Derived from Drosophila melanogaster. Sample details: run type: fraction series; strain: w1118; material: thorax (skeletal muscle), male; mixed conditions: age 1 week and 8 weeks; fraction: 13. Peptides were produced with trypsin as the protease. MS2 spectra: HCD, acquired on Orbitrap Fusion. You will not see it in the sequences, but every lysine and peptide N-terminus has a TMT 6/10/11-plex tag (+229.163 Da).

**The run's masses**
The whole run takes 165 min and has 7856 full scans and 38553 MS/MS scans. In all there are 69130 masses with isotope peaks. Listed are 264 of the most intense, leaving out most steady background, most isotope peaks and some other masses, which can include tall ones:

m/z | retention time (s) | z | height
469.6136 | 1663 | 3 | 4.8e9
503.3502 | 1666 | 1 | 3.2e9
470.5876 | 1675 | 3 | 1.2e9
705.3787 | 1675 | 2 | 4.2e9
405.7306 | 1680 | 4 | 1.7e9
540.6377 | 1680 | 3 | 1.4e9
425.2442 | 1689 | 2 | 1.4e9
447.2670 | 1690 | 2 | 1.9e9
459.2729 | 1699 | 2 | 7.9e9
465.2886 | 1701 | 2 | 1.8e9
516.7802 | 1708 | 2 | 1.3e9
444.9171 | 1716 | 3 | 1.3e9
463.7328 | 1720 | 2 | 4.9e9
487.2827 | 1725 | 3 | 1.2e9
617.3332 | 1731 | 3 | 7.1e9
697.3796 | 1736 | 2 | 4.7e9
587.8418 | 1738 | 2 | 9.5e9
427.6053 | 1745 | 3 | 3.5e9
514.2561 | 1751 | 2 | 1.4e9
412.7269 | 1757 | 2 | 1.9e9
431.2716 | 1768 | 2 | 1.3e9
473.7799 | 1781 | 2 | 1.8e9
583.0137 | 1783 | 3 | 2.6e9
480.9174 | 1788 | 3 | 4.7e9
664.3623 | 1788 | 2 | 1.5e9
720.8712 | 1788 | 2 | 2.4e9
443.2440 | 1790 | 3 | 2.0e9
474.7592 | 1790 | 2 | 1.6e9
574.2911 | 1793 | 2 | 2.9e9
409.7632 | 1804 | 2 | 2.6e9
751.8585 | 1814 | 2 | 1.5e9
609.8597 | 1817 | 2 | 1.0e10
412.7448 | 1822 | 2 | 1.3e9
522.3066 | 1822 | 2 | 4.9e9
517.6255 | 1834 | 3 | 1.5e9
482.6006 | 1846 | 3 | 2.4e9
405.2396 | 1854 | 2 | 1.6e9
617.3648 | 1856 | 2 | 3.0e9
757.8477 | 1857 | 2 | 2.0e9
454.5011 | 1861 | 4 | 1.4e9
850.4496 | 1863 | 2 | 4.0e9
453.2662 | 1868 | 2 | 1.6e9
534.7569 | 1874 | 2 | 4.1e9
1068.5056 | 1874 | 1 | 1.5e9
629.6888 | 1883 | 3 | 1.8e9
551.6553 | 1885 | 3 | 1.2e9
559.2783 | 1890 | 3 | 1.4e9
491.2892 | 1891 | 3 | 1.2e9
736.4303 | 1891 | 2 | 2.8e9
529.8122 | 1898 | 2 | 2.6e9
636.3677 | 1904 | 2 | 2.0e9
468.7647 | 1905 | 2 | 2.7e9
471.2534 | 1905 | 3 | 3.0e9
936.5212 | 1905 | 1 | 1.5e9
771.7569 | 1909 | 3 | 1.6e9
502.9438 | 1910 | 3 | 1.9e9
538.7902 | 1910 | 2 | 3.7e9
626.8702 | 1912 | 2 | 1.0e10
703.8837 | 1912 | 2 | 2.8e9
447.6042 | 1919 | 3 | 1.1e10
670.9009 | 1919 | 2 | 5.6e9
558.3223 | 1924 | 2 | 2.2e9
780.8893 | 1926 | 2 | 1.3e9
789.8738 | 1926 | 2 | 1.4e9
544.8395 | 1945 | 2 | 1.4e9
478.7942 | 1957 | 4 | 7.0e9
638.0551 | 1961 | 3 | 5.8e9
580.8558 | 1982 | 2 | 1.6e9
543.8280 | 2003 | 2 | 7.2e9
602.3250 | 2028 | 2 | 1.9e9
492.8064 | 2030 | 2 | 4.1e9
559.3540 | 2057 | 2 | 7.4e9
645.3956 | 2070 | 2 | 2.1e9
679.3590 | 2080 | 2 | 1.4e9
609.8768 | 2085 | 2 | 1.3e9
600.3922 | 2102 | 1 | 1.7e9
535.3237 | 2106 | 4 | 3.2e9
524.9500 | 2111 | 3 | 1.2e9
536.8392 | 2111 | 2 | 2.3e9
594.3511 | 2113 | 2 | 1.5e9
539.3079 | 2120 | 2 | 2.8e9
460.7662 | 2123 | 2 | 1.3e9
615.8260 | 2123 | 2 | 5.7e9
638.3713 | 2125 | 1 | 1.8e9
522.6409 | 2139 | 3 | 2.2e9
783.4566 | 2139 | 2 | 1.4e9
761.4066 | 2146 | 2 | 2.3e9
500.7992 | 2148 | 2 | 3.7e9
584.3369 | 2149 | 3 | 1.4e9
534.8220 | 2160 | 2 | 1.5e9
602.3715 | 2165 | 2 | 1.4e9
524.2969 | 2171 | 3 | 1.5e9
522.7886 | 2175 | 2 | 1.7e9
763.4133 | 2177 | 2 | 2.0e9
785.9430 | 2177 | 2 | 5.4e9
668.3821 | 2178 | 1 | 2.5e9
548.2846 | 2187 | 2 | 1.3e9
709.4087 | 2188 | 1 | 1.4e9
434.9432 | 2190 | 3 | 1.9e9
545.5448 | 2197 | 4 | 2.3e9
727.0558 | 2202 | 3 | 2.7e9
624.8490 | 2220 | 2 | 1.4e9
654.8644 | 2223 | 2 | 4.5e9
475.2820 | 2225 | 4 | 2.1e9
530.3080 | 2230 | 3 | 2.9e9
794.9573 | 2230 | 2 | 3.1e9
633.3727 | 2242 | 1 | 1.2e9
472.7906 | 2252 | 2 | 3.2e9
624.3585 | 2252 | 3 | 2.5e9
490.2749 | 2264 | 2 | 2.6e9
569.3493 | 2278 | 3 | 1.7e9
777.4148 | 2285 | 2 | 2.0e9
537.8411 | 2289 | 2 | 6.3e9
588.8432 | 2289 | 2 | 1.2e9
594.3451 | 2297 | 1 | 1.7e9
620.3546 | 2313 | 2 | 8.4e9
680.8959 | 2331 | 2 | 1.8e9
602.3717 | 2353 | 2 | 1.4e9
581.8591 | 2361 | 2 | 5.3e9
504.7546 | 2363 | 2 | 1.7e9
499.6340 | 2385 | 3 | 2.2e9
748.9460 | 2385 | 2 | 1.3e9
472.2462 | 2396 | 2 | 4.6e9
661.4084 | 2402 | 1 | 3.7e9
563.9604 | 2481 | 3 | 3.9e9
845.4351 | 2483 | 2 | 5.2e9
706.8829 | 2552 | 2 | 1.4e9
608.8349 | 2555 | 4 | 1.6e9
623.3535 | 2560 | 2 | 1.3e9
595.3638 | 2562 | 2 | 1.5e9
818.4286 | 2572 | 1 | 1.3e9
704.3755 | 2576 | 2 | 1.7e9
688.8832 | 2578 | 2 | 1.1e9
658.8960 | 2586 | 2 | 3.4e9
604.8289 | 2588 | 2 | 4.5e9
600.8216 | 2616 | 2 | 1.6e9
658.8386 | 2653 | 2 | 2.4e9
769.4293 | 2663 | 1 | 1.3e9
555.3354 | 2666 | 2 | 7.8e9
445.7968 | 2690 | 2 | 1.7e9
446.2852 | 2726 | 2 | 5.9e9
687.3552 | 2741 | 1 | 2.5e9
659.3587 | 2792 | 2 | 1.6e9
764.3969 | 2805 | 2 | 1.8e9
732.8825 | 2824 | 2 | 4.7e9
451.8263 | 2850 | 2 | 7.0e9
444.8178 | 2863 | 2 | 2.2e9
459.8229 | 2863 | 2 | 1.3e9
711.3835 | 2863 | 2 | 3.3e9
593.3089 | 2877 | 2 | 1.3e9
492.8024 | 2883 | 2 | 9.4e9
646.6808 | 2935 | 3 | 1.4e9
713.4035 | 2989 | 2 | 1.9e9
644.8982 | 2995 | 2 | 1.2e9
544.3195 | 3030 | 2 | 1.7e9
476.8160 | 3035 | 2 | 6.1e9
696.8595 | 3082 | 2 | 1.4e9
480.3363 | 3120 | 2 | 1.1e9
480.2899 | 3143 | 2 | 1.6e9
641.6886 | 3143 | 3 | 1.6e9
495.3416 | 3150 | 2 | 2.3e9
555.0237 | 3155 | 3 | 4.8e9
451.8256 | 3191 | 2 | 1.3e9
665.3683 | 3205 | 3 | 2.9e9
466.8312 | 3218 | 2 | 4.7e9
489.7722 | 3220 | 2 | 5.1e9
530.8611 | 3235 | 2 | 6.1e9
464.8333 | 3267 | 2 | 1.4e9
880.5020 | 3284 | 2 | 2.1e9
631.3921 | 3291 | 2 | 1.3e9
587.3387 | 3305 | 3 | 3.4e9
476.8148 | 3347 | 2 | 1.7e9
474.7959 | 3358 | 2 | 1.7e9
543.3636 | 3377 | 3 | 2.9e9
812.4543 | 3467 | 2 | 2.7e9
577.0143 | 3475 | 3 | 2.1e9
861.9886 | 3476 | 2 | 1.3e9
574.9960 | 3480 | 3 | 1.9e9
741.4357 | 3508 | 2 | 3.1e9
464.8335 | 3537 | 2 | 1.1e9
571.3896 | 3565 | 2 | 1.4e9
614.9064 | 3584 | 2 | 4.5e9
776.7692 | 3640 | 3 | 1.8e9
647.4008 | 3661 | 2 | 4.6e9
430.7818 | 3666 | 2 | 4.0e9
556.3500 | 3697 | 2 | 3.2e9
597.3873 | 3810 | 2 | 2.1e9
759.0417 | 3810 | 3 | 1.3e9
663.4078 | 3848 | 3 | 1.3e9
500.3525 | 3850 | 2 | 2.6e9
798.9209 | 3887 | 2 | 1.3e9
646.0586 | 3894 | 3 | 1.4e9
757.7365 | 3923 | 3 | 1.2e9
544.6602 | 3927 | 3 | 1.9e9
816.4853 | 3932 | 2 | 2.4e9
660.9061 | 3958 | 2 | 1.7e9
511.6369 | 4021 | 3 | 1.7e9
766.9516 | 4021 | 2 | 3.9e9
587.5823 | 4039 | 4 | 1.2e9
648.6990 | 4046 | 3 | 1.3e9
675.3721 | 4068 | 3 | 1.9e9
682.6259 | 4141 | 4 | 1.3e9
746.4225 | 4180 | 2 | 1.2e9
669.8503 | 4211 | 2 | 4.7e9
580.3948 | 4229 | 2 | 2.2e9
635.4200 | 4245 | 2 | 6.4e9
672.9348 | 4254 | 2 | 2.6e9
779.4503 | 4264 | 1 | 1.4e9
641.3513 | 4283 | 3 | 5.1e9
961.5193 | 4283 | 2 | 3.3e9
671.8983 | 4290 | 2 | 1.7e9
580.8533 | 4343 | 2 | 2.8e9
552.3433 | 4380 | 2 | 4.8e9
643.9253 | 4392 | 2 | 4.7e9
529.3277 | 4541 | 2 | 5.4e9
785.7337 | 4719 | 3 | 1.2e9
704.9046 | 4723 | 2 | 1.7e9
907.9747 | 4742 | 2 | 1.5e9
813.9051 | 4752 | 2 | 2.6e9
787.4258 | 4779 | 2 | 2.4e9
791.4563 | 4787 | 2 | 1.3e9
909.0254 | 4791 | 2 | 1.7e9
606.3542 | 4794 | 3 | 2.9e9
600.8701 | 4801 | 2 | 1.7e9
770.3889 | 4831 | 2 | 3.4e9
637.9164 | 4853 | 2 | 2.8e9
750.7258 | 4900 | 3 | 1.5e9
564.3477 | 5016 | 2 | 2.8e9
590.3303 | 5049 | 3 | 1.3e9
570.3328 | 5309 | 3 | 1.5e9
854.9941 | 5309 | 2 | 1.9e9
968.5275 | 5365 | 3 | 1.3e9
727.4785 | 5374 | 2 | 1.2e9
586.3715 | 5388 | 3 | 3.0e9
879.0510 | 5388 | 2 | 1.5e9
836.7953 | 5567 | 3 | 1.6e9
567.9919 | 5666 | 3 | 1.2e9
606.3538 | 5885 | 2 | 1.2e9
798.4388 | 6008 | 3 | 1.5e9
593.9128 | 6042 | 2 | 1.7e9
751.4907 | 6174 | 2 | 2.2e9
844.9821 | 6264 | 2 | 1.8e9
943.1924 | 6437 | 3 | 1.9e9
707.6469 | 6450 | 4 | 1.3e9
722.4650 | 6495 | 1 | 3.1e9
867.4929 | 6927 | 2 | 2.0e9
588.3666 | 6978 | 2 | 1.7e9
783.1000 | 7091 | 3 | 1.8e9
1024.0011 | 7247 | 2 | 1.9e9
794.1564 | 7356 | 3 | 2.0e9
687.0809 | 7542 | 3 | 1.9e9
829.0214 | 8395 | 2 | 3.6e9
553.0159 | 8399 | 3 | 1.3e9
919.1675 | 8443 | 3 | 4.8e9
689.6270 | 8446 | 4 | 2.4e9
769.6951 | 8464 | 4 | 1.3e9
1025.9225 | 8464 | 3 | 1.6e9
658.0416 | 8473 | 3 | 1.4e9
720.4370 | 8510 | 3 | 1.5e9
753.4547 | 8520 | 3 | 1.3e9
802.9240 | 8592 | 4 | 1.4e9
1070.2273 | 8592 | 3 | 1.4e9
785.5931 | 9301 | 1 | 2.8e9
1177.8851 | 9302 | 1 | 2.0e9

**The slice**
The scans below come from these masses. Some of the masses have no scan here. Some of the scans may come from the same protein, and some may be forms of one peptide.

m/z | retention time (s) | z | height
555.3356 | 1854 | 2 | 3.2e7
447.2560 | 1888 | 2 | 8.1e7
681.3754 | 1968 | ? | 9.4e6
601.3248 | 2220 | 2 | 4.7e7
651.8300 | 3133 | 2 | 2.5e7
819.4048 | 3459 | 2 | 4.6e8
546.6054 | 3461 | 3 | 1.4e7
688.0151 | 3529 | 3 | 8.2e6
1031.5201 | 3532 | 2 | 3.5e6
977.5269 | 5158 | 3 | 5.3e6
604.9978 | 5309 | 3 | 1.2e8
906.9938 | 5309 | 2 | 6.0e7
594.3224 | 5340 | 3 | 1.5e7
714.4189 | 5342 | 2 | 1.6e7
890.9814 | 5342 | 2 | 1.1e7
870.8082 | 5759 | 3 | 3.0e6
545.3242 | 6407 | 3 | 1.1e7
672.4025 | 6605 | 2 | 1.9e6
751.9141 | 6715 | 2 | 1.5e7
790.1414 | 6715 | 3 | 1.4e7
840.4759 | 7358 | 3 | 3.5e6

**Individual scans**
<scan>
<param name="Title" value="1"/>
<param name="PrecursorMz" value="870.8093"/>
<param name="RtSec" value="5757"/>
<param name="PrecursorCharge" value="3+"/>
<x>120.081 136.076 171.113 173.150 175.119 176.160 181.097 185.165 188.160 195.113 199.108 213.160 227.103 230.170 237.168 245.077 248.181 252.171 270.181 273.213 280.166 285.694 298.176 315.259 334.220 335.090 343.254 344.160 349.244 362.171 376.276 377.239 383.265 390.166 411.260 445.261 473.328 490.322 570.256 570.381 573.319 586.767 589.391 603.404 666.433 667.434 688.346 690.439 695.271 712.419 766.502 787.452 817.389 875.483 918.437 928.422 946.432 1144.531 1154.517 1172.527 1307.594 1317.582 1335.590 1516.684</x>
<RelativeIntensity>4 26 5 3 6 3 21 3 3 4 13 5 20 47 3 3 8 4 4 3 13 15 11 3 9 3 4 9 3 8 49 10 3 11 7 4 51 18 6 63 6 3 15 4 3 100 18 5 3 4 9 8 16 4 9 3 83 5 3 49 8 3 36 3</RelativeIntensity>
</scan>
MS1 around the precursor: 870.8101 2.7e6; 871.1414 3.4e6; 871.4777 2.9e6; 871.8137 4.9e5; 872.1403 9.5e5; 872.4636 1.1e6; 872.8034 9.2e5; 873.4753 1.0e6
Likeliest peptide: SQQDEEPEYPTVLVVPPPK (99%)
Matched peaks: 136.076 (immonium Y), 171.113 (PT-CO internal), 181.097 (PT-H2O internal), 185.165 (VL-CO internal), 195.113 (PP internal), 199.108 (PT internal), 213.160 (VL internal), 227.103 (EP internal), 230.170 (intact tag), 237.168 (y2++), 245.077 (DE internal), 280.166 (PTV-H2O internal), 285.694 (y3++), 298.176 (PTV internal), 334.220 (y4++), 344.160 (YPT-H2O internal), 362.171 (YPT internal), 376.276 (y1), 390.166 (PEY internal), 411.260 (PTVL internal), 445.261 (b2), 473.328 (y2), 570.381 (y3), 573.319 (b3), 667.434 (y4), 688.346 (b4), 766.502 (y5), 817.389 (b5), 918.437 (a6), 928.422 (b6-H2O), 946.432 (b6), 1144.531 (a8), 1154.517 (b8-H2O), 1172.527 (b8), 1307.594 (a9), 1317.582 (b9-H2O), 1335.590 (b9)

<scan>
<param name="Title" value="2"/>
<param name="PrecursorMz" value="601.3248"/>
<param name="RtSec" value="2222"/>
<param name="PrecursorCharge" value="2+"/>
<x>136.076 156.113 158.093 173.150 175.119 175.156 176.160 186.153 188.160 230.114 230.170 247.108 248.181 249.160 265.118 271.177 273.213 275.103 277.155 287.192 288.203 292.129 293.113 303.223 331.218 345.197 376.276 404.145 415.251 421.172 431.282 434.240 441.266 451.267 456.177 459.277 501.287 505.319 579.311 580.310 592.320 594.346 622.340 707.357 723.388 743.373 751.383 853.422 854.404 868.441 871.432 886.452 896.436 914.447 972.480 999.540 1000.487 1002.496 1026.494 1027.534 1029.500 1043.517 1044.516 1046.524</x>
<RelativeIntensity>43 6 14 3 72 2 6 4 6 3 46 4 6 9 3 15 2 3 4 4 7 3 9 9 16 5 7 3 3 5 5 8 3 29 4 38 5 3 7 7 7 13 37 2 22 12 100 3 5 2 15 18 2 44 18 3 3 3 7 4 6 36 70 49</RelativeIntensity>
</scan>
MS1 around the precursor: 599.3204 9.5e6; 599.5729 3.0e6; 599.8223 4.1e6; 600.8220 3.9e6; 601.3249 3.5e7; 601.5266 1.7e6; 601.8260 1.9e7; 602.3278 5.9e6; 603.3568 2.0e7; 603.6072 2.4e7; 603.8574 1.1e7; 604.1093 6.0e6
Likeliest peptide: TQYEYLR (99%)
Matched peaks: 136.076 (immonium Y), 158.093 (y1-NH3), 175.119 (y1), 230.170 (intact tag), 249.160 (YL-CO internal), 265.118 (YE-CO internal), 271.177 (y2-NH3), 275.103 (YE-H2O internal), 277.155 (YL internal), 288.203 (y2), 292.129 (QY internal), 293.113 (YE internal), 303.223 (a1), 331.218 (b1), 421.172 (QYE internal), 431.282 (a2), 434.240 (y3-NH3), 441.266 (b2-H2O), 451.267 (y3), 456.177 (YEY internal), 459.277 (b2), 580.310 (y4), 592.320 (parent-H2O++), 594.346 (a3), 622.340 (b3), 723.388 (a4), 743.373 (y5), 751.383 (b4), 853.422 (y6-H2O), 854.404 (y6-NH3), 871.432 (y6), 886.452 (a5), 896.436 (b5-H2O), 914.447 (b5), 999.540 (a6), 1027.534 (b6)

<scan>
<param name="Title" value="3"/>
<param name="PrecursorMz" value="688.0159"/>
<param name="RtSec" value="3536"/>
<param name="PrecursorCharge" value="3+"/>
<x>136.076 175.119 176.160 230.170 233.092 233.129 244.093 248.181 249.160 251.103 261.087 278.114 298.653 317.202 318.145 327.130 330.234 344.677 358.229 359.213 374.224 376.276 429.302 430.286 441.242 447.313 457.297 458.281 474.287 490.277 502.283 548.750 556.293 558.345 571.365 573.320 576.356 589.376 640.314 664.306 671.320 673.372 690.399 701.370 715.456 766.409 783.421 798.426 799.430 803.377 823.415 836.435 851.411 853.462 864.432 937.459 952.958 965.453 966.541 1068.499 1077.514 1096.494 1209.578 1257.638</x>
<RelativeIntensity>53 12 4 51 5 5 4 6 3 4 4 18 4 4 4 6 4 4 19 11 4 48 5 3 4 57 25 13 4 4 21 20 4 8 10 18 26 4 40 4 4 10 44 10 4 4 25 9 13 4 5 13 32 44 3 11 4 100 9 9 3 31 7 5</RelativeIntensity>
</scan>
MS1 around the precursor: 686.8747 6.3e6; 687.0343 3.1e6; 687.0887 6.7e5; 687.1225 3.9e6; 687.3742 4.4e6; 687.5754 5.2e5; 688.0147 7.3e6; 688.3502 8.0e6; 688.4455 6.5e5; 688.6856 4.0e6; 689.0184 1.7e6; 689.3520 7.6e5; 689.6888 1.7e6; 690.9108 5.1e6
Likeliest peptide: SGQADYNMLYNEAK (99%)
Matched peaks: 136.076 (immonium Y), 230.170 (intact tag), 244.093 (NE internal), 278.114 (YN internal), 317.202 (b1), 374.224 (b2), 376.276 (y1), 429.302 (y2-H2O), 430.286 (y2-NH3), 447.313 (y2), 474.287 (a3), 502.283 (b3), 556.293 (b4-NH3), 558.345 (y3-H2O), 573.320 (b4), 576.356 (y3), 671.320 (b5-NH3), 673.372 (y4-NH3), 690.399 (y4), 823.415 (a6), 836.435 (y5-NH3), 851.411 (b6), 853.462 (y5), 937.459 (a7), 965.453 (b7), 966.541 (y6), 1068.499 (a8), 1096.494 (b8), 1209.578 (b9)

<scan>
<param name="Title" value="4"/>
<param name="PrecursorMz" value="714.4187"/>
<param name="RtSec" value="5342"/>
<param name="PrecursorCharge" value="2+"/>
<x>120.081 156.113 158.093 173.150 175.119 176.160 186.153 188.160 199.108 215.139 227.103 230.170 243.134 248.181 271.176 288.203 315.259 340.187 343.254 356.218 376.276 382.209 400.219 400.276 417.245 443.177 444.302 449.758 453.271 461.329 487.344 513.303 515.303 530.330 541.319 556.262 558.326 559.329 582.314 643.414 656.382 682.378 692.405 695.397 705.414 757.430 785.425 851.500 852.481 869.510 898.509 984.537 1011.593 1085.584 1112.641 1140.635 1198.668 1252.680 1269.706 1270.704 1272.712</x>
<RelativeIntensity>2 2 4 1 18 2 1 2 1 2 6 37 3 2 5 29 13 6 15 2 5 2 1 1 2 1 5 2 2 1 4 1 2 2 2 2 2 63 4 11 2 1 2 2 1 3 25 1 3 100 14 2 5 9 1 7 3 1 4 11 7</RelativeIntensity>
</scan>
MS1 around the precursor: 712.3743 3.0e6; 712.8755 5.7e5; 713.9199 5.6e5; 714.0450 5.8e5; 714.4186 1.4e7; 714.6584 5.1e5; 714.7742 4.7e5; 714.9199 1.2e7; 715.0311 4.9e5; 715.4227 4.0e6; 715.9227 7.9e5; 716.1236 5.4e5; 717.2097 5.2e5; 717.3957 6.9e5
Likeliest peptide: ITDPEILELR (99%)
Matched peaks: 158.093 (y1-NH3), 175.119 (y1), 199.108 (PE-CO internal), 215.139 (EI-CO internal), 227.103 (PE internal), 230.170 (intact tag), 243.134 (EI internal), 271.176 (y2-NH3), 288.203 (y2), 315.259 (a1), 340.187 (PEI internal), 343.254 (b1), 356.218 (EIL internal), 400.219 (y3-NH3), 417.245 (y3), 443.177 (TDPE internal), 444.302 (b2), 453.271 (PEIL internal), 513.303 (y4-NH3), 530.330 (y4), 541.319 (b3-H2O), 559.329 (b3), 582.314 (PEILE internal), 643.414 (y5), 656.382 (b4), 695.397 (PEILEL internal), 705.414 (parent-H2O++), 757.430 (a5), 785.425 (b5), 851.500 (y7-H2O), 852.481 (y7-NH3), 869.510 (y7), 898.509 (b6), 984.537 (y8), 1011.593 (b7), 1085.584 (y9), 1112.641 (a8), 1140.635 (b8)

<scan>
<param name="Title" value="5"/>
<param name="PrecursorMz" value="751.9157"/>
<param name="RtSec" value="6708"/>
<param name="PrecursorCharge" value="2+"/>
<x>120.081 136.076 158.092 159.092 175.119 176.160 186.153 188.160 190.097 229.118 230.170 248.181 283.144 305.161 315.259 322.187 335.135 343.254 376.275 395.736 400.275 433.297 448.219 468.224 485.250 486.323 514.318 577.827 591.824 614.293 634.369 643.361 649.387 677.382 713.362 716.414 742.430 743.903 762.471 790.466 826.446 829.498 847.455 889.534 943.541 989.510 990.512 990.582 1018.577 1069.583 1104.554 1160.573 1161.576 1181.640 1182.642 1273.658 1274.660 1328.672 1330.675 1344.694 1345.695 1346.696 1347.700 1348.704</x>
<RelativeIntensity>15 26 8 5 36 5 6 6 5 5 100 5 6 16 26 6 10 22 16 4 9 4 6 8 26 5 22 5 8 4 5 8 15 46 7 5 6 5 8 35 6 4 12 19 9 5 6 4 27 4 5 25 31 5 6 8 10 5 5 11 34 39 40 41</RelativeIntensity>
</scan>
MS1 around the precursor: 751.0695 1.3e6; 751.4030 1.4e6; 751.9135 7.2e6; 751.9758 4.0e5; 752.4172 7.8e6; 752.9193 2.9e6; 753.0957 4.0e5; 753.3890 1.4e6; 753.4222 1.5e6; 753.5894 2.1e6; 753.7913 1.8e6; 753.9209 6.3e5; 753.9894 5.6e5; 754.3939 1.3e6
Likeliest peptide: IGNYIVEYFR (99%)
Matched peaks: 120.081 (immonium F), 136.076 (immonium Y), 158.092 (y1-NH3), 175.119 (y1), 229.118 (VE internal), 230.170 (intact tag), 305.161 (y2-NH3), 315.259 (a1), 322.187 (y2), 335.135 (GNY internal), 343.254 (b1), 400.275 (b2), 448.219 (GNYI internal), 468.224 (y3-NH3), 485.250 (y3), 486.323 (a3), 514.318 (b3), 614.293 (y4), 649.387 (a4), 677.382 (b4), 713.362 (y5), 762.471 (a5), 790.466 (b5), 826.446 (y6), 889.534 (b6), 989.510 (y7), 990.512 (y7 13C), 990.582 (a7), 1018.577 (b7), 1160.573 (y9), 1161.576 (y9 13C), 1181.640 (b8), 1182.642 (b8 13C)

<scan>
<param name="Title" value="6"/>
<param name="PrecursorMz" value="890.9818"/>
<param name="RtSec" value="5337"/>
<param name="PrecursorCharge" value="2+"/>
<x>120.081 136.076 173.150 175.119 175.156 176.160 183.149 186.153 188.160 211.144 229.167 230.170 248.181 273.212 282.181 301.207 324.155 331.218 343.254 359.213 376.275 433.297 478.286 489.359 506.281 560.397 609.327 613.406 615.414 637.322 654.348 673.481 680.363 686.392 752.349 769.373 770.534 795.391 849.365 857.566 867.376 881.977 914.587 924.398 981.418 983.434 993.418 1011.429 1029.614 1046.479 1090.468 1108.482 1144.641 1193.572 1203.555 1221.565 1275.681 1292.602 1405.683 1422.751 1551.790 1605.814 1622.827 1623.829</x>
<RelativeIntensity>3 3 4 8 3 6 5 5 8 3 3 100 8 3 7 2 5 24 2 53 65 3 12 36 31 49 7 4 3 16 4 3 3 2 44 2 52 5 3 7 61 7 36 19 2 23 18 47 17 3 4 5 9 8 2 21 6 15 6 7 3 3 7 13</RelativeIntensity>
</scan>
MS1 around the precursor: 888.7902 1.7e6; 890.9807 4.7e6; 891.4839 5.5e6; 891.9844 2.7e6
Likeliest peptide: EFMDDGSPIALK (99%)
Matched peaks: 120.081 (immonium F), 183.149 (PI-CO internal), 211.144 (PI internal), 230.170 (intact tag), 282.181 (PIA internal), 331.218 (a1), 359.213 (b1), 376.275 (y1), 478.286 (a2), 489.359 (y2), 506.281 (b2), 560.397 (y3), 609.327 (a3), 637.322 (b3), 673.481 (y4), 752.349 (b4), 770.534 (y5), 849.365 (b5-H2O), 857.566 (y6), 867.376 (b5), 881.977 (parent-H2O++), 914.587 (y7), 924.398 (b6), 983.434 (a7), 993.418 (b7-H2O), 1011.429 (b7), 1029.614 (y8), 1090.468 (b8-H2O), 1108.482 (b8), 1144.641 (y9), 1193.572 (a9), 1203.555 (b9-H2O), 1221.565 (b9), 1275.681 (y10), 1292.602 (b10), 1405.683 (b11), 1422.751 (y11)

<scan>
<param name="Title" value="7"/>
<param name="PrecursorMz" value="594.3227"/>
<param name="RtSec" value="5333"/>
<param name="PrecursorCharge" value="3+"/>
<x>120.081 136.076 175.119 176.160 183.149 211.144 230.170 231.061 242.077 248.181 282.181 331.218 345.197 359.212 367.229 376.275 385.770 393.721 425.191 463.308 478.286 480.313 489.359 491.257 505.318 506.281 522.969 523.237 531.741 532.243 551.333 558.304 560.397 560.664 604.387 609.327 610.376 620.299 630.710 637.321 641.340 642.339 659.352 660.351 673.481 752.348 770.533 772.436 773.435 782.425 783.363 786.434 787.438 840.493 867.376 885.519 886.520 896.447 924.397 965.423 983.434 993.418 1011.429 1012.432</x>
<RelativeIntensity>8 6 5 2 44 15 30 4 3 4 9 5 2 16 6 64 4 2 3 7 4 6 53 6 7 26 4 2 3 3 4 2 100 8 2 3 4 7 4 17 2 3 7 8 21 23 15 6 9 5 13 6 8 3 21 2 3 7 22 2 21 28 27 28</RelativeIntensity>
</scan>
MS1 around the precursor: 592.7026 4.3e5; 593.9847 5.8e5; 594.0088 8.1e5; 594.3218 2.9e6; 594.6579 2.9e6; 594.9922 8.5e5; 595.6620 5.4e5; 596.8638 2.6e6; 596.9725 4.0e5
The same neutral mass as scan 6, at another charge and at about the same time. Recurring here: scan 6's b5, b6, b7, y1, y2, y3, y4 and y5.
Likeliest peptide: EFMDDGSPIALK (99%)
Matched peaks: 120.081 (immonium F), 183.149 (PI-CO internal), 211.144 (PI internal), 230.170 (intact tag), 231.061 (DD internal), 282.181 (PIA internal), 331.218 (a1), 359.212 (b1), 376.275 (y1), 385.770 (y5++), 478.286 (a2), 489.359 (y2), 506.281 (b2), 560.397 (y3), 609.327 (a3), 637.321 (b3), 673.481 (y4), 752.348 (b4), 770.533 (y5), 867.376 (b5), 924.397 (b6), 983.434 (a7), 993.418 (b7-H2O), 1011.429 (b7), 1012.432 (b7 13C)

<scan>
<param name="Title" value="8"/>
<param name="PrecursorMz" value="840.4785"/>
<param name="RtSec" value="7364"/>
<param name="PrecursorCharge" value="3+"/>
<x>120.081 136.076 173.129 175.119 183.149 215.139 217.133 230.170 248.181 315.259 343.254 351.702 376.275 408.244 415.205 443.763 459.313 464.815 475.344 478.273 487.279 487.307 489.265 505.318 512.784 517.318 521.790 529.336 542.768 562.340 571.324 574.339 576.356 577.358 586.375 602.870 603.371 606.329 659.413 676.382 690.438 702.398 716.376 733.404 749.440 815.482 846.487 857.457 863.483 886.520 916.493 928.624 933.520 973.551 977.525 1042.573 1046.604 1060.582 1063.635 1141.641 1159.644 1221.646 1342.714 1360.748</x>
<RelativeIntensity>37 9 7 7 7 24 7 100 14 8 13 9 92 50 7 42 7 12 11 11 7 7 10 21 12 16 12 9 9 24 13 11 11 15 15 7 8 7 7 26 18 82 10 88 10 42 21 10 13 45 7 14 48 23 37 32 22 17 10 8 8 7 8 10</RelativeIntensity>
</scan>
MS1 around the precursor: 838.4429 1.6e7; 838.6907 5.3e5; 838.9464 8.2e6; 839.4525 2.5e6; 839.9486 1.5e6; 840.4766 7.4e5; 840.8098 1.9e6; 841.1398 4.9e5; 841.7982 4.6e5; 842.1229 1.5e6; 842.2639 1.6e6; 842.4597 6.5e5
Likeliest peptide: SSIGQLASSVGGSLLSIGNGEK (99%)
Matched peaks: 230.170 (intact tag), 376.275 (y1), 487.307 (y2-H2O), 505.318 (y2), 517.318 (b3), 562.340 (y3), 574.339 (b4), 676.382 (y4), 702.398 (b5), 716.376 (y5-NH3), 733.404 (y5), 815.482 (b6), 846.487 (y6), 886.520 (b7), 916.493 (y7-NH3), 933.520 (y7), 973.551 (b8), 1042.573 (b9-H2O), 1046.604 (y8), 1060.582 (b9), 1141.641 (b10-H2O), 1159.644 (b10), 1342.714 (b13-H2O)

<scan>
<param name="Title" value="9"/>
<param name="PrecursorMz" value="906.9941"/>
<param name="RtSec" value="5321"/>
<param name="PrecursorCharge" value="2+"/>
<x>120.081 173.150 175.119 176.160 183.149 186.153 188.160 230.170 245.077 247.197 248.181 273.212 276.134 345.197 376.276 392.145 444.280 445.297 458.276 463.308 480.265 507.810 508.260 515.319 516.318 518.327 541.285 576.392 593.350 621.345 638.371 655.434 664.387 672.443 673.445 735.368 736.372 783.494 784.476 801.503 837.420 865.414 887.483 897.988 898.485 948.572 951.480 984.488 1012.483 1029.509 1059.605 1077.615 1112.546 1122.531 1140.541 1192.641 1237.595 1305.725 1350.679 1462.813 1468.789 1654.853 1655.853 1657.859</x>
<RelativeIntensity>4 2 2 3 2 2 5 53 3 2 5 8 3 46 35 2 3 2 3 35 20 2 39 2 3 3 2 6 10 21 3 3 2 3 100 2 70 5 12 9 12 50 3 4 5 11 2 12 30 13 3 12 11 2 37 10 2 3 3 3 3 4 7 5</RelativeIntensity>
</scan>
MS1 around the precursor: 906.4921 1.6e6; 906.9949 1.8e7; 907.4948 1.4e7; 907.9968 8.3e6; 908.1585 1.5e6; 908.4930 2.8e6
Likeliest peptide: DYIDEFQPLSK (99%)
Matched peaks: 120.081 (immonium F), 230.170 (intact tag), 245.077 (DE internal), 276.134 (FQ internal), 345.197 (b1), 376.276 (y1), 392.145 (DEF internal), 445.297 (y2-H2O), 463.308 (y2), 480.265 (a2), 508.260 (b2), 576.392 (y3), 593.350 (a3), 621.345 (b3), 655.434 (y4-H2O), 673.445 (y4), 736.372 (b4), 783.494 (y5-H2O), 784.476 (y5-NH3), 801.503 (y5), 837.420 (a5), 865.414 (b5), 897.988 (parent-H2O++), 898.485 (parent-NH3++), 948.572 (y6), 984.488 (a6), 1012.483 (b6), 1059.605 (y7-H2O), 1077.615 (y7), 1112.546 (a7), 1122.531 (b7-H2O), 1140.541 (b7), 1192.641 (y8), 1237.595 (b8), 1305.725 (y9), 1350.679 (b9), 1468.789 (y10)

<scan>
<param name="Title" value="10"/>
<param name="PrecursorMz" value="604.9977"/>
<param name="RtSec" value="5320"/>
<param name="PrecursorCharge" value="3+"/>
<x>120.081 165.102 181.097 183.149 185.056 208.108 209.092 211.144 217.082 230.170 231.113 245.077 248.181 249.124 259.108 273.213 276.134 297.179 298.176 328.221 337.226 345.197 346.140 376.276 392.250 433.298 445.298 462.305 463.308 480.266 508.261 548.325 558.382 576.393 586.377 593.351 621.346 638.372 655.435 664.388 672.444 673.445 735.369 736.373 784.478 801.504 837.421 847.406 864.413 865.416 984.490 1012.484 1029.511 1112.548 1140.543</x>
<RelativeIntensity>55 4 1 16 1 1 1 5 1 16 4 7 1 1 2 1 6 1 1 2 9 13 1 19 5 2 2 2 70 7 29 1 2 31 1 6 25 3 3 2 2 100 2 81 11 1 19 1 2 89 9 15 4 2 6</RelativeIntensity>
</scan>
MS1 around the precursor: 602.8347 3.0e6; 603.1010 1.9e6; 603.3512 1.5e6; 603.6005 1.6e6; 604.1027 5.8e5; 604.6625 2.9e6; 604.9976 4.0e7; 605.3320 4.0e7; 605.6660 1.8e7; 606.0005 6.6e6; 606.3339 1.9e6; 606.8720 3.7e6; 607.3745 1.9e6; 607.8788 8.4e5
Same neutral mass as scan 9, at another charge and at about the same time. Recurring here: that scan's b5, b6, b7, y1, y2, y3, y4 and y5.
Likeliest peptide: DYIDEFQPLSK (99%)
Matched peaks: 120.081 (immonium F), 183.149 (PL-CO internal), 211.144 (PL internal), 217.082 (DE-CO internal), 230.170 (intact tag), 245.077 (DE internal), 276.134 (FQ internal), 298.176 (PLS internal), 328.221 (y4-H2O++), 337.226 (y4++), 345.197 (b1), 376.276 (y1), 392.250 (y5-H2O++), 445.298 (y2-H2O), 463.308 (y2), 480.266 (a2), 508.261 (b2), 558.382 (y3-H2O), 576.393 (y3), 593.351 (a3), 621.346 (b3), 655.435 (y4-H2O), 673.445 (y4), 736.373 (b4), 784.478 (y5-NH3), 801.504 (y5), 837.421 (a5), 847.406 (b5-H2O), 865.416 (b5), 984.490 (a6), 1012.484 (b6), 1112.548 (a7), 1140.543 (b7)

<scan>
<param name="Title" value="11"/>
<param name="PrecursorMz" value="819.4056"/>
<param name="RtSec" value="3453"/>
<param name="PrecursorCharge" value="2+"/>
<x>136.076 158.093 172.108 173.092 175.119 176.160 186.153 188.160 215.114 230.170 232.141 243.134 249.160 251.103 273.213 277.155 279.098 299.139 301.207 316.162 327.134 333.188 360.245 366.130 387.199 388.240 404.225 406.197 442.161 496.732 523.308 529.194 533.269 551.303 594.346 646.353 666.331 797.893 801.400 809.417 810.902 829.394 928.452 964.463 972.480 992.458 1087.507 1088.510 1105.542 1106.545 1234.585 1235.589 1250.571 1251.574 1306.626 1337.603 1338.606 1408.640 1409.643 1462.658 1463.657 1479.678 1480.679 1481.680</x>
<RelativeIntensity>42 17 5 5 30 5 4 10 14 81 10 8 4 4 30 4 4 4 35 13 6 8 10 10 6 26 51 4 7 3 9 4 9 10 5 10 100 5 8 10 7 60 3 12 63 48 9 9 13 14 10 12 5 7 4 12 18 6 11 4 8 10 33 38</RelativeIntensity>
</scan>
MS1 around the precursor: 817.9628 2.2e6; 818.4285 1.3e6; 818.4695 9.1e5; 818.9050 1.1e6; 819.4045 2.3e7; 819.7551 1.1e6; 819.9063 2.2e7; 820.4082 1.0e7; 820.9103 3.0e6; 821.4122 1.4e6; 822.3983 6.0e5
Likeliest peptide: ASYDYYLEATGR (99%)
Matched peaks: 136.076 (immonium Y), 158.093 (y1-NH3), 173.092 (AT internal), 175.119 (y1), 215.114 (y2-NH3), 230.170 (intact tag), 232.141 (y2), 243.134 (LE internal), 249.160 (YL-CO internal), 251.103 (SY internal), 273.213 (a1), 277.155 (YL internal), 279.098 (YD internal), 299.139 (YY-CO internal), 301.207 (b1), 316.162 (y3-NH3), 327.134 (YY internal), 333.188 (y3), 360.245 (a2), 366.130 (SYD internal), 387.199 (y4-NH3), 388.240 (b2), 404.225 (y4), 406.197 (YLE internal), 442.161 (YDY internal), 523.308 (a3), 529.194 (SYDY internal), 533.269 (y5), 551.303 (b3), 646.353 (y6), 666.331 (b4), 801.400 (a5), 809.417 (y7), 829.394 (b5), 964.463 (a6), 972.480 (y8), 992.458 (b6), 1087.507 (y9), 1088.510 (y9 13C), 1105.542 (b7), 1106.545 (b7 13C), 1234.585 (b8), 1235.589 (b8 13C), 1250.571 (y10), 1251.574 (y10 13C), 1337.603 (y11), 1338.606 (y11 13C)

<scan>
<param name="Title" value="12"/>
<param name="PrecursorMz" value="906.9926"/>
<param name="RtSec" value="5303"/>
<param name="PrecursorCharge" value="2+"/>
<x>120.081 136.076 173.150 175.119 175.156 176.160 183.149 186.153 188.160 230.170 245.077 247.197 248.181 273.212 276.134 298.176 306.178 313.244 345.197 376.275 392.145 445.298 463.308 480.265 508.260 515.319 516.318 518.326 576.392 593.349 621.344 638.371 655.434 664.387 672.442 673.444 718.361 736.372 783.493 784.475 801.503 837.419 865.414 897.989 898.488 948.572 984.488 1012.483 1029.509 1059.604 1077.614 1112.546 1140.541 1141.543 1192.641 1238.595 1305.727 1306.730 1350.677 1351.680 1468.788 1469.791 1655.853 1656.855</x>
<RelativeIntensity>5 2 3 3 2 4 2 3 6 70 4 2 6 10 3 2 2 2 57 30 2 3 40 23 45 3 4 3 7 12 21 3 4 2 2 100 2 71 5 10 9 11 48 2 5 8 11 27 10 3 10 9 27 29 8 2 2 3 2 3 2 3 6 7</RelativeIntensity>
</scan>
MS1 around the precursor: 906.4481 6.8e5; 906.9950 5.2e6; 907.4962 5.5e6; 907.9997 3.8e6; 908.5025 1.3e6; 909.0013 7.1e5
Same neutral mass as scan 10, at another charge and at about the same time. Recurring here: scan 10's b5, b6, b7, y1, y2, y3, y4 and y5.
Likeliest peptide: DYIDEFQPLSK (99%)
Matched peaks: 120.081 (immonium F), 136.076 (immonium Y), 230.170 (intact tag), 245.077 (DE internal), 276.134 (FQ internal), 298.176 (PLS internal), 345.197 (b1), 376.275 (y1), 392.145 (DEF internal), 445.298 (y2-H2O), 463.308 (y2), 480.265 (a2), 508.260 (b2), 576.392 (y3), 593.349 (a3), 621.344 (b3), 655.434 (y4-H2O), 673.444 (y4), 718.361 (b4-H2O), 736.372 (b4), 783.493 (y5-H2O), 784.475 (y5-NH3), 801.503 (y5), 837.419 (a5), 865.414 (b5), 897.989 (parent-H2O++), 948.572 (y6), 984.488 (a6), 1012.483 (b6), 1059.604 (y7-H2O), 1077.614 (y7), 1112.546 (a7), 1140.541 (b7), 1141.543 (b7 13C), 1192.641 (y8), 1305.727 (y9), 1350.677 (b9), 1351.680 (b9 13C), 1468.788 (y10), 1469.791 (y10 13C)

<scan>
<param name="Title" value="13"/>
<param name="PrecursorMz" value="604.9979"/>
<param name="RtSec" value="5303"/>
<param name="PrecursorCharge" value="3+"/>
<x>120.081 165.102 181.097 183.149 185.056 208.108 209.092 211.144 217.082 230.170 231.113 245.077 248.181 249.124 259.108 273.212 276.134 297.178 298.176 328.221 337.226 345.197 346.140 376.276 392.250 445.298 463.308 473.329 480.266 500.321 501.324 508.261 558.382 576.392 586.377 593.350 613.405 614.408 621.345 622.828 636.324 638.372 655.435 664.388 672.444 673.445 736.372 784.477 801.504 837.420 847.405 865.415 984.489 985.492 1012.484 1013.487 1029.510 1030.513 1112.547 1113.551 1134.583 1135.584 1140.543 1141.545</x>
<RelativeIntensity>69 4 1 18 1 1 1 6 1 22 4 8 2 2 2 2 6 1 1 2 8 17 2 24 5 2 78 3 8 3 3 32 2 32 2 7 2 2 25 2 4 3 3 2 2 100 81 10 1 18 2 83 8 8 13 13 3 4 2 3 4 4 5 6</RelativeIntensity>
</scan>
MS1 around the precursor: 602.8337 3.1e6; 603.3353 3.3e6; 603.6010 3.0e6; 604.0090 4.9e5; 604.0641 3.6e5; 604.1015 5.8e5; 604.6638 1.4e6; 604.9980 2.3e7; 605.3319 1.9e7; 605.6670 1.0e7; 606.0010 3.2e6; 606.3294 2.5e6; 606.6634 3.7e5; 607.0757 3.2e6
The same precursor as scan 10 and at about the same time. Shared peaks include that scan's b6, b7, y1, y2, y3, y4, y4++ and y5.
Likeliest peptide: DYIDEFQPLSK (99%)
Matched peaks: 120.081 (immonium F), 183.149 (PL-CO internal), 211.144 (PL internal), 217.082 (DE-CO internal), 230.170 (intact tag), 245.077 (DE internal), 276.134 (FQ internal), 298.176 (PLS internal), 328.221 (y4-H2O++), 337.226 (y4++), 345.197 (b1), 376.276 (y1), 392.250 (y5-H2O++), 445.298 (y2-H2O), 463.308 (y2), 480.266 (a2), 508.261 (b2), 558.382 (y3-H2O), 576.392 (y3), 593.350 (a3), 621.345 (b3), 655.435 (y4-H2O), 673.445 (y4), 736.372 (b4), 784.477 (y5-NH3), 801.504 (y5), 837.420 (a5), 847.405 (b5-H2O), 865.415 (b5), 984.489 (a6), 985.492 (a6 13C), 1012.484 (b6), 1013.487 (b6 13C), 1112.547 (a7), 1140.543 (b7), 1141.545 (b7 13C)

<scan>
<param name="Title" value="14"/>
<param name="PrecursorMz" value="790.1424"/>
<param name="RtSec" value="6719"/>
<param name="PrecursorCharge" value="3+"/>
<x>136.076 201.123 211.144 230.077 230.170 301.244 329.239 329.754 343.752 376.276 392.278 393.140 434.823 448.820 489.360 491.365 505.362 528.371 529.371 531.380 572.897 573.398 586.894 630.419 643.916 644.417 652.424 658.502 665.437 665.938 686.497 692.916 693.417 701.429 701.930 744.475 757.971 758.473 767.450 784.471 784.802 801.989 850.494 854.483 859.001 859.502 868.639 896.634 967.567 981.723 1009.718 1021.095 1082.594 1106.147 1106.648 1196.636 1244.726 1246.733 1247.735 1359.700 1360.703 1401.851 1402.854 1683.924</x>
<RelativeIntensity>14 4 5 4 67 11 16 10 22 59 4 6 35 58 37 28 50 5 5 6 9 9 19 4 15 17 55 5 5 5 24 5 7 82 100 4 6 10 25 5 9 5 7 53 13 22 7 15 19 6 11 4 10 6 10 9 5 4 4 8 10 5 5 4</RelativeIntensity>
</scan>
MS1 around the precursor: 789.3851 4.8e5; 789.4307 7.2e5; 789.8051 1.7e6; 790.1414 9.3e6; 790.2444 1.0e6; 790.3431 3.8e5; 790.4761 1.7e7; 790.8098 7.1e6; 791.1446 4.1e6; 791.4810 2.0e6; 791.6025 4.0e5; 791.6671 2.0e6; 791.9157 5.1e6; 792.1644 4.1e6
Likeliest peptide: VKPLIYNDLSDYLK (99%)
Matched peaks: 136.076 (immonium Y), 201.123 (LS internal), 211.144 (PL internal), 230.077 (ND internal), 230.170 (intact tag), 301.244 (a1), 329.239 (b1), 343.752 (b2++), 376.276 (y1), 392.278 (b3++), 393.140 (YND internal), 448.820 (b4++), 489.360 (y2), 505.362 (b5++), 586.894 (b6++), 643.916 (b7++), 644.417 (b7++ 13C), 652.424 (y3), 658.502 (a2), 686.497 (b2), 692.916 (b8-NH3++), 693.417 (b8-NH3++ 13C), 701.429 (b8++), 701.930 (b8++ 13C), 757.971 (b9++), 758.473 (b9++ 13C), 767.450 (y4), 784.471 (parent-NH3+++), 784.802 (parent-NH3+++ 13C), 850.494 (b11-NH3++), 854.483 (y5), 859.001 (b11++), 859.502 (b11++ 13C), 868.639 (a4), 896.634 (b4), 967.567 (y6), 981.723 (a5), 1009.718 (b5), 1082.594 (y7), 1196.636 (y8), 1359.700 (y9), 1360.703 (y9 13C), 1401.851 (b8), 1402.854 (b8 13C)

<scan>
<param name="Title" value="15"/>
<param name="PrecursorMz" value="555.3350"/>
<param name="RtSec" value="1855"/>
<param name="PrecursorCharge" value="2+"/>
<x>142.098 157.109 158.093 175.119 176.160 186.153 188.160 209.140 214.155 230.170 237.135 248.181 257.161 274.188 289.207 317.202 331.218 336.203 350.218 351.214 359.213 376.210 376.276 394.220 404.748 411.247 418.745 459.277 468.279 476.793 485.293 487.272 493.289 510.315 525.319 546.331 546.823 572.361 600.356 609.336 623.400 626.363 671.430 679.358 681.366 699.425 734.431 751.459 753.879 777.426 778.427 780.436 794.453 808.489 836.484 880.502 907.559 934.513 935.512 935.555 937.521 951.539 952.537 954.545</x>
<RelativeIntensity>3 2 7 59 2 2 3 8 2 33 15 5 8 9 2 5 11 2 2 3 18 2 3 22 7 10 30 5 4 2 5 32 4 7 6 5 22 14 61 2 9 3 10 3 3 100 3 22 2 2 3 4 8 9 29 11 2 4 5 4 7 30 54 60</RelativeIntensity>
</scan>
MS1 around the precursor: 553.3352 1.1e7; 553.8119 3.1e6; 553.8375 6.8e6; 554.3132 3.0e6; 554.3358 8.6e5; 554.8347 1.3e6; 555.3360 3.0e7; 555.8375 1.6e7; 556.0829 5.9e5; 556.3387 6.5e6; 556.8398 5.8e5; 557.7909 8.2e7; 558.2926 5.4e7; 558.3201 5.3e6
Likeliest peptide: EQLVHVR (99%)
Matched peaks: 157.109 (y1-H2O), 158.093 (y1-NH3), 175.119 (y1), 209.140 (VH-CO internal), 230.170 (intact tag), 237.135 (VH internal), 257.161 (y2-NH3), 274.188 (y2), 331.218 (a1), 336.203 (VHV internal), 350.218 (LVH internal), 359.213 (b1), 394.220 (y3-NH3), 411.247 (y3), 418.745 (b5++), 459.277 (a2), 468.279 (b6++), 487.272 (b2), 493.289 (y4-NH3), 510.315 (y4), 546.331 (parent-H2O++), 546.823 (parent-NH3++), 572.361 (a3), 600.356 (b3), 623.400 (y5), 671.430 (a4), 699.425 (b4), 734.431 (y6-NH3), 751.459 (y6), 808.489 (a5), 836.484 (b5), 907.559 (a6), 935.555 (b6)

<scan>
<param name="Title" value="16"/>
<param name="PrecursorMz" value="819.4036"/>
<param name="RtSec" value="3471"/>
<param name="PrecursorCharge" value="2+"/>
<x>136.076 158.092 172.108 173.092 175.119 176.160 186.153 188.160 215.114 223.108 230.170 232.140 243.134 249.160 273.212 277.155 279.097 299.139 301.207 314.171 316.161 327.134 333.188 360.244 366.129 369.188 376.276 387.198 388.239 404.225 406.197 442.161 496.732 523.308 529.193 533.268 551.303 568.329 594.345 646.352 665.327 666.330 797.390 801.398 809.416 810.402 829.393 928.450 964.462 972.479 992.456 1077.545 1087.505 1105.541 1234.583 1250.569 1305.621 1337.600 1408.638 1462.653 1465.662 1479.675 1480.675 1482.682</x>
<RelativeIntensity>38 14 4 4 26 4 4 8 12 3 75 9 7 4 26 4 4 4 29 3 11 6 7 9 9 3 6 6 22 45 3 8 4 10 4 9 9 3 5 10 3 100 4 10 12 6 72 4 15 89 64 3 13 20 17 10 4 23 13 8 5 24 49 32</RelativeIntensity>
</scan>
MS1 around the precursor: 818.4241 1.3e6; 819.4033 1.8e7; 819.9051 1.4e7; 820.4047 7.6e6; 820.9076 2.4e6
The same precursor as scan 11 and at about the same time. The peaks in common include scan 11's y4, y5, y6, y7, y8, y9, y10 and y11.
Likeliest peptide: ASYDYYLEATGR (99%)
Matched peaks: 136.076 (immonium Y), 158.092 (y1-NH3), 173.092 (AT internal), 175.119 (y1), 215.114 (y2-NH3), 230.170 (intact tag), 232.140 (y2), 243.134 (LE internal), 249.160 (YL-CO internal), 273.212 (a1), 277.155 (YL internal), 279.097 (YD internal), 299.139 (YY-CO internal), 301.207 (b1), 314.171 (LEA internal), 316.161 (y3-NH3), 327.134 (YY internal), 333.188 (y3), 360.244 (a2), 366.129 (SYD internal), 387.198 (y4-NH3), 388.239 (b2), 404.225 (y4), 406.197 (YLE internal), 442.161 (YDY internal), 523.308 (a3), 529.193 (SYDY internal), 533.268 (y5), 551.303 (b3), 646.352 (y6), 666.330 (b4), 801.398 (a5), 809.416 (y7), 810.402 (parent-H2O++), 829.393 (b5), 964.462 (a6), 972.479 (y8), 992.456 (b6), 1077.545 (a7), 1087.505 (y9), 1105.541 (b7), 1234.583 (b8), 1250.569 (y10), 1305.621 (b9), 1337.600 (y11)

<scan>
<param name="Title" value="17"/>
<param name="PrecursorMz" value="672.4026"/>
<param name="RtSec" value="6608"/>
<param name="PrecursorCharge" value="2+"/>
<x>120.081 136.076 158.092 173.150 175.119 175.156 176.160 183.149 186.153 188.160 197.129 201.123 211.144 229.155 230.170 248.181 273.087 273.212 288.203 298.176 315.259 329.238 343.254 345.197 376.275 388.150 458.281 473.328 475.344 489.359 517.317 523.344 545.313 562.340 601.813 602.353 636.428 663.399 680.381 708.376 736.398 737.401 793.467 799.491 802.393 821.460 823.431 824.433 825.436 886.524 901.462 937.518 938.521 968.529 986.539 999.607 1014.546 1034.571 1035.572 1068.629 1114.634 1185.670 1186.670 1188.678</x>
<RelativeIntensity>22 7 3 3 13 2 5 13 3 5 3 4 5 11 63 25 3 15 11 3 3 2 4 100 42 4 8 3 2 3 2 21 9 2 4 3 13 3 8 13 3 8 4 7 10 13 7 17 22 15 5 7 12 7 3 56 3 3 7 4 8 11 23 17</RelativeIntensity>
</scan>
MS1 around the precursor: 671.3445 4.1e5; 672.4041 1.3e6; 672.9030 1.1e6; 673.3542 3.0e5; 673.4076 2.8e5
Likeliest peptide: DLSYLFK (99%)
Matched peaks: 120.081 (immonium F), 136.076 (immonium Y), 201.123 (LS internal), 230.170 (intact tag), 345.197 (b1), 376.275 (y1), 458.281 (b2), 517.317 (a3), 523.344 (y2), 545.313 (b3), 636.428 (y3), 663.399 (parent-H2O++), 680.381 (a4), 708.376 (b4), 793.467 (a5), 799.491 (y4), 821.460 (b5), 886.524 (y5), 968.529 (b6), 999.607 (y6)

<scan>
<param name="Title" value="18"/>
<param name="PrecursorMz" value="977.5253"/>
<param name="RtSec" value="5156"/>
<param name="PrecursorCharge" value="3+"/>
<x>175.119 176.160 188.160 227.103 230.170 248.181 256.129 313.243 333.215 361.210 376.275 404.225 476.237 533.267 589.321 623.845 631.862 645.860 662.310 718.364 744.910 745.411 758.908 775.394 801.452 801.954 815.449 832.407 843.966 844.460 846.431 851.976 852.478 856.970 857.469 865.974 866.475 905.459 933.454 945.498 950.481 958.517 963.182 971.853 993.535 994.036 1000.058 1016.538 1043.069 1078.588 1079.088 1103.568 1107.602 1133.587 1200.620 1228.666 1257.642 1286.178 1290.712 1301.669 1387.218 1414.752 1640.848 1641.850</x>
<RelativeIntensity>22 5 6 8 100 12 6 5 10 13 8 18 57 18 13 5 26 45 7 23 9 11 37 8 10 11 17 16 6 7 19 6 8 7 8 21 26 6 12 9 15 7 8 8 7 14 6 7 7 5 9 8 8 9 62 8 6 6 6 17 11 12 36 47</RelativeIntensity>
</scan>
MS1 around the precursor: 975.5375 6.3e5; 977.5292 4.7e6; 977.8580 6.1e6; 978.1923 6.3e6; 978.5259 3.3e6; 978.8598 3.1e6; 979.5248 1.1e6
Likeliest peptide: MDLENTKPELTPSAVALEETQR (99%)
Matched peaks: 175.119 (y1), 227.103 (PE internal), 230.170 (intact tag), 256.129 (PSA internal), 333.215 (a1), 361.210 (b1), 404.225 (y3), 476.237 (b2), 533.267 (y4), 589.321 (b3), 645.860 (b7++), 662.310 (y5), 718.364 (b4), 758.908 (b9++), 775.394 (y6), 815.449 (b10++), 832.407 (b5), 846.431 (y7), 856.970 (b11-H2O++), 857.469 (b11-H2O++ 13C), 865.974 (b11++), 866.475 (b11++ 13C), 905.459 (a6), 933.454 (b6), 945.498 (y8), 971.853 (parent-NH3+++), 993.535 (b14++), 994.036 (b14++ 13C), 1016.538 (y9), 1043.069 (b15++), 1078.588 (b16++), 1079.088 (b16++ 13C), 1103.568 (y10), 1200.620 (y11), 1290.712 (b7), 1301.669 (y12), 1414.752 (y13), 1640.848 (y15), 1641.850 (y15 13C)

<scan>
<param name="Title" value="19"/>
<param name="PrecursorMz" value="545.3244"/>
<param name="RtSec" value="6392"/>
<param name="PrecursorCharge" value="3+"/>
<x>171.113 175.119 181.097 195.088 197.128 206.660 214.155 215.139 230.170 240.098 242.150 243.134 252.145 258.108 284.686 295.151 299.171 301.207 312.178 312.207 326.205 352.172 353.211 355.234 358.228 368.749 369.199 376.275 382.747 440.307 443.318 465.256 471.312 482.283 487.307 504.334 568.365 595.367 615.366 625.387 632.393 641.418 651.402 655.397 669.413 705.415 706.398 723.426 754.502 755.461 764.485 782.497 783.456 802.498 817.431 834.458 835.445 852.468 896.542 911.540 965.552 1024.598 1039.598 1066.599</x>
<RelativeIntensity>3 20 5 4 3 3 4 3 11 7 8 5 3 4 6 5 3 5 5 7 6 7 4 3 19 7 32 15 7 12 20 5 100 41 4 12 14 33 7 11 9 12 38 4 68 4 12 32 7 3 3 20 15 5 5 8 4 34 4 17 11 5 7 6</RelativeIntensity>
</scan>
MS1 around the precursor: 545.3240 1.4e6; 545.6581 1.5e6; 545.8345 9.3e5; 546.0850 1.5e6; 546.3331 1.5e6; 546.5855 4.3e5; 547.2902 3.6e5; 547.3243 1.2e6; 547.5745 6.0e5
Likeliest peptide: AGLPTLEQLLGHR (99%)
Matched peaks: 171.113 (GL internal), 175.119 (y1), 195.088 (GH internal), 197.128 (TL-H2O internal), 214.155 (QL-CO internal), 215.139 (TL internal), 230.170 (intact tag), 240.098 (EQ-H2O internal), 242.150 (QL internal), 243.134 (LE internal), 258.108 (EQ internal), 295.151 (y2-NH3), 301.207 (b1), 312.178 (y2), 352.172 (y3-NH3), 355.234 (QLL internal), 358.228 (b2), 369.199 (y3), 443.318 (a3), 465.256 (y4-NH3), 471.312 (b3), 482.283 (y4), 568.365 (b4), 595.367 (y5), 641.418 (a5), 651.402 (b5-H2O), 669.413 (b5), 706.398 (y6-NH3), 723.426 (y6), 754.502 (a6), 764.485 (b6-H2O), 782.497 (b6), 834.458 (y7-H2O), 835.445 (y7-NH3), 852.468 (y7), 911.540 (b7), 965.552 (y8), 1039.598 (b8), 1066.599 (y9)

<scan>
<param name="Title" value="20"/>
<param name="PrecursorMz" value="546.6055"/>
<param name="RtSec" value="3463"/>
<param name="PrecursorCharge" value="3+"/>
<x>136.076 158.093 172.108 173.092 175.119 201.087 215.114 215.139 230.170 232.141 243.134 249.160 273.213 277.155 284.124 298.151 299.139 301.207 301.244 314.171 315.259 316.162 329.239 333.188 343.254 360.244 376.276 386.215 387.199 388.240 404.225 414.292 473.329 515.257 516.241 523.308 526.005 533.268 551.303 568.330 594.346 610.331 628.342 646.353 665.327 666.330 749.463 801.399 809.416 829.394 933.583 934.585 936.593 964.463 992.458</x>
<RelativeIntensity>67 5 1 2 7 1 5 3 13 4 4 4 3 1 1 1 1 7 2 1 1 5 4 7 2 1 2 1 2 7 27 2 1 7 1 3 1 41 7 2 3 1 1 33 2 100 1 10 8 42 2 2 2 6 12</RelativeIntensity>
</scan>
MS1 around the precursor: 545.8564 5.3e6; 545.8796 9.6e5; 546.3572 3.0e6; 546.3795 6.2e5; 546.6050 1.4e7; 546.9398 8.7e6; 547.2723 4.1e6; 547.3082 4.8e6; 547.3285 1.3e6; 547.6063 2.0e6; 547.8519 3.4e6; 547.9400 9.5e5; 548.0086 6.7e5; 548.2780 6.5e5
The same neutral mass as scan 11, in a different charge state and at about the same time. The peaks in common include that scan's b6, y1, y2, y3, y4, y5, y6 and y7.
Likeliest peptide: ASYDYYLEATGR (99%)
Matched peaks: 136.076 (immonium Y), 158.093 (y1-NH3), 173.092 (AT internal), 175.119 (y1), 201.087 (EA internal), 215.114 (y2-NH3), 215.139 (LE-CO internal), 230.170 (intact tag), 232.141 (y2), 243.134 (LE internal), 249.160 (YL-CO internal), 273.213 (a1), 277.155 (YL internal), 301.207 (b1), 314.171 (LEA internal), 316.162 (y3-NH3), 333.188 (y3), 360.244 (a2), 386.215 (y4-H2O), 387.199 (y4-NH3), 388.240 (b2), 404.225 (y4), 515.257 (y5-H2O), 516.241 (y5-NH3), 523.308 (a3), 533.268 (y5), 551.303 (b3), 628.342 (y6-H2O), 646.353 (y6), 666.330 (b4), 801.399 (a5), 809.416 (y7), 829.394 (b5), 964.463 (a6), 992.458 (b6)

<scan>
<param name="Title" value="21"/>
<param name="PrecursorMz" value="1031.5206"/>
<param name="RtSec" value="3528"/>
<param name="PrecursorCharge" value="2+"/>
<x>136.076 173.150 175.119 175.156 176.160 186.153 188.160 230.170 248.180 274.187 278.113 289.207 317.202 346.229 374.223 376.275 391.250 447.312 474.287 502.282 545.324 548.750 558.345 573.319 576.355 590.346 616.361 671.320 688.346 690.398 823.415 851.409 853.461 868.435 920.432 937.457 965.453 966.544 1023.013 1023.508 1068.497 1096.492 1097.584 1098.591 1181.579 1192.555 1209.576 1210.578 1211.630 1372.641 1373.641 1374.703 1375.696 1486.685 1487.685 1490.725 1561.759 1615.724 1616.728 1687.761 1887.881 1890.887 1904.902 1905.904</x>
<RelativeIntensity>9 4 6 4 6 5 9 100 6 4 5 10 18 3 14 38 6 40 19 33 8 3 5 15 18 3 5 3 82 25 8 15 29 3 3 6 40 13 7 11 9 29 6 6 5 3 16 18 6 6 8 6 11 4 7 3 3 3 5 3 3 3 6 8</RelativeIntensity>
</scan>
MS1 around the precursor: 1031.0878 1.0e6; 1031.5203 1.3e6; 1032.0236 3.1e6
Same neutral mass as scan 3, at another charge and at about the same time. Shared peaks include that scan's b8, b9, y1, y2, y3, y4, y5 and y6.
Likeliest peptide: SGQADYNMLYNEAK (99%)
Matched peaks: 136.076 (immonium Y), 230.170 (intact tag), 278.113 (YN internal), 289.207 (a1), 317.202 (b1), 346.229 (a2), 374.223 (b2), 376.275 (y1), 447.312 (y2), 474.287 (a3), 502.282 (b3), 545.324 (a4), 558.345 (y3-H2O), 573.319 (b4), 576.355 (y3), 671.320 (b5-NH3), 688.346 (b5), 690.398 (y4), 823.415 (a6), 851.409 (b6), 853.461 (y5), 937.457 (a7), 965.453 (b7), 966.544 (y6), 1023.013 (parent-NH3++), 1023.508 (parent-NH3++ 13C), 1068.497 (a8), 1096.492 (b8), 1097.584 (y7), 1098.591 (y7 13C), 1181.579 (a9), 1192.555 (b9-NH3), 1209.576 (b9), 1210.578 (b9 13C), 1211.630 (y8), 1372.641 (b10), 1373.641 (b10 13C), 1374.703 (y9), 1486.685 (b11), 1615.724 (b12), 1616.728 (b12 13C)

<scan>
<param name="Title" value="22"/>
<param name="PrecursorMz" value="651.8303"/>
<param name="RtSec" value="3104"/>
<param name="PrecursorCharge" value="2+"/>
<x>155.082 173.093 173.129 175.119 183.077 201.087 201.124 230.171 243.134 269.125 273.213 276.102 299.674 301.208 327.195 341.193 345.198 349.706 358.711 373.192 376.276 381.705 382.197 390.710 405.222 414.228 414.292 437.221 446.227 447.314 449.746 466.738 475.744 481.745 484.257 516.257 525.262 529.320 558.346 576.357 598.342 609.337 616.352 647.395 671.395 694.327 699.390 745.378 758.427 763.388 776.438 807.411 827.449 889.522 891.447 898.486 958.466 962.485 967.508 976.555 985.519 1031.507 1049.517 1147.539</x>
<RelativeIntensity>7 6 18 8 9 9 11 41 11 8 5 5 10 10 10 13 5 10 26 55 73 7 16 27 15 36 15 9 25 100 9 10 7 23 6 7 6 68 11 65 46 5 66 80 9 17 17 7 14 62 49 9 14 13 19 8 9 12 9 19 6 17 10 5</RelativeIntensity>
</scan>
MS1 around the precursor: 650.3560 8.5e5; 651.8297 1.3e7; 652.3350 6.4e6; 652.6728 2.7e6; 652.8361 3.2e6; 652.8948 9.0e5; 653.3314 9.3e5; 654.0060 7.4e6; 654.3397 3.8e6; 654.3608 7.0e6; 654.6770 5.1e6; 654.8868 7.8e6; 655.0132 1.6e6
Likeliest peptide: DGYEIFSSR (40%)
Matched peaks: 175.119 (y1), 230.171 (intact tag), 345.198 (b1), 609.337 (y5), 694.327 (b4), 807.411 (b5), 958.466 (y8)

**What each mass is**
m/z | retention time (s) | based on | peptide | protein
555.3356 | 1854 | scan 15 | EQLVHVR | MnM
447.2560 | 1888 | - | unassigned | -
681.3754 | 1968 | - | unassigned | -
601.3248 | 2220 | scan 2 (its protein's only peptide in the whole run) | TQYEYLR | Snx6 (rests on one peptide)
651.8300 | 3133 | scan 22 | DGYEIFSSR (only a guess) | MnM, if the peptide is right
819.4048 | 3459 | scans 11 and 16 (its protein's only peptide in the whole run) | ASYDYYLEATGR | CLIP-190-RC (rests on one peptide)
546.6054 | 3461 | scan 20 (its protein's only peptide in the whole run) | ASYDYYLEATGR | CLIP-190-RC (rests on one peptide)
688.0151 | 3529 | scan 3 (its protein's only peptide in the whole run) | SGQADYNMLYNEAK | Glutathione S-transferase omega class (D1KS75) (rests on one peptide)
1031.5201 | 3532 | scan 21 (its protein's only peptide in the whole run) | SGQADYNMLYNEAK | Glutathione S-transferase omega class (D1KS75) (rests on one peptide)
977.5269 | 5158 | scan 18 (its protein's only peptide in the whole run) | MDLENTKPELTPSAVALEETQR | Arfip (rests on one peptide)
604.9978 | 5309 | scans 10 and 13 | DYIDEFQPLSK | Mpi
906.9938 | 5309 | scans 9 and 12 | DYIDEFQPLSK | Mpi
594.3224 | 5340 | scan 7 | EFMDDGSPIALK | RE08455p (Q8MS45)
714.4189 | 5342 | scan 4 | ITDPEILELR | RE08455p (Q8MS45)
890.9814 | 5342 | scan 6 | EFMDDGSPIALK | RE08455p (Q8MS45)
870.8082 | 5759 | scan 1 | SQQDEEPEYPTVLVVPPPK | MnM
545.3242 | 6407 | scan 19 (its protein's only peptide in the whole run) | AGLPTLEQLLGHR | PX domain-containing protein kinase-like protein (A1Z782) (rests on one peptide)
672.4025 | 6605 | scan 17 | DLSYLFK | Mpi
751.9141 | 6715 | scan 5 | IGNYIVEYFR | MnM
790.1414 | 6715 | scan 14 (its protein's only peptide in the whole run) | VKPLIYNDLSDYLK | Tsp (rests on one peptide)
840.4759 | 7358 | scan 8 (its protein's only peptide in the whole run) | SSIGQLASSVGGSLLSIGNGEK | Rip11 (rests on one peptide)

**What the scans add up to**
- Scans 1, 5 and 15: 3 peptides of Myomesin and myosin binding protein (MnM, Q9VZT8). These scans cover residues 358-367, 1236-1242 and 1268-1286 of its 1443 residues. Scan 22 may belong here too.
- Scans 4, 6 and 7: 2 peptides of RE08455p (CG4752, Q8MS45). These scans cover residues 991-1002 and 1148-1157 of its 1294 residues.
- Scans 9, 10, 12, 13 and 17: 2 peptides of mannose-6-phosphate isomerase (Mpi, Q9VH77). These scans cover residues 69-75 and 135-145 of its 396 residues.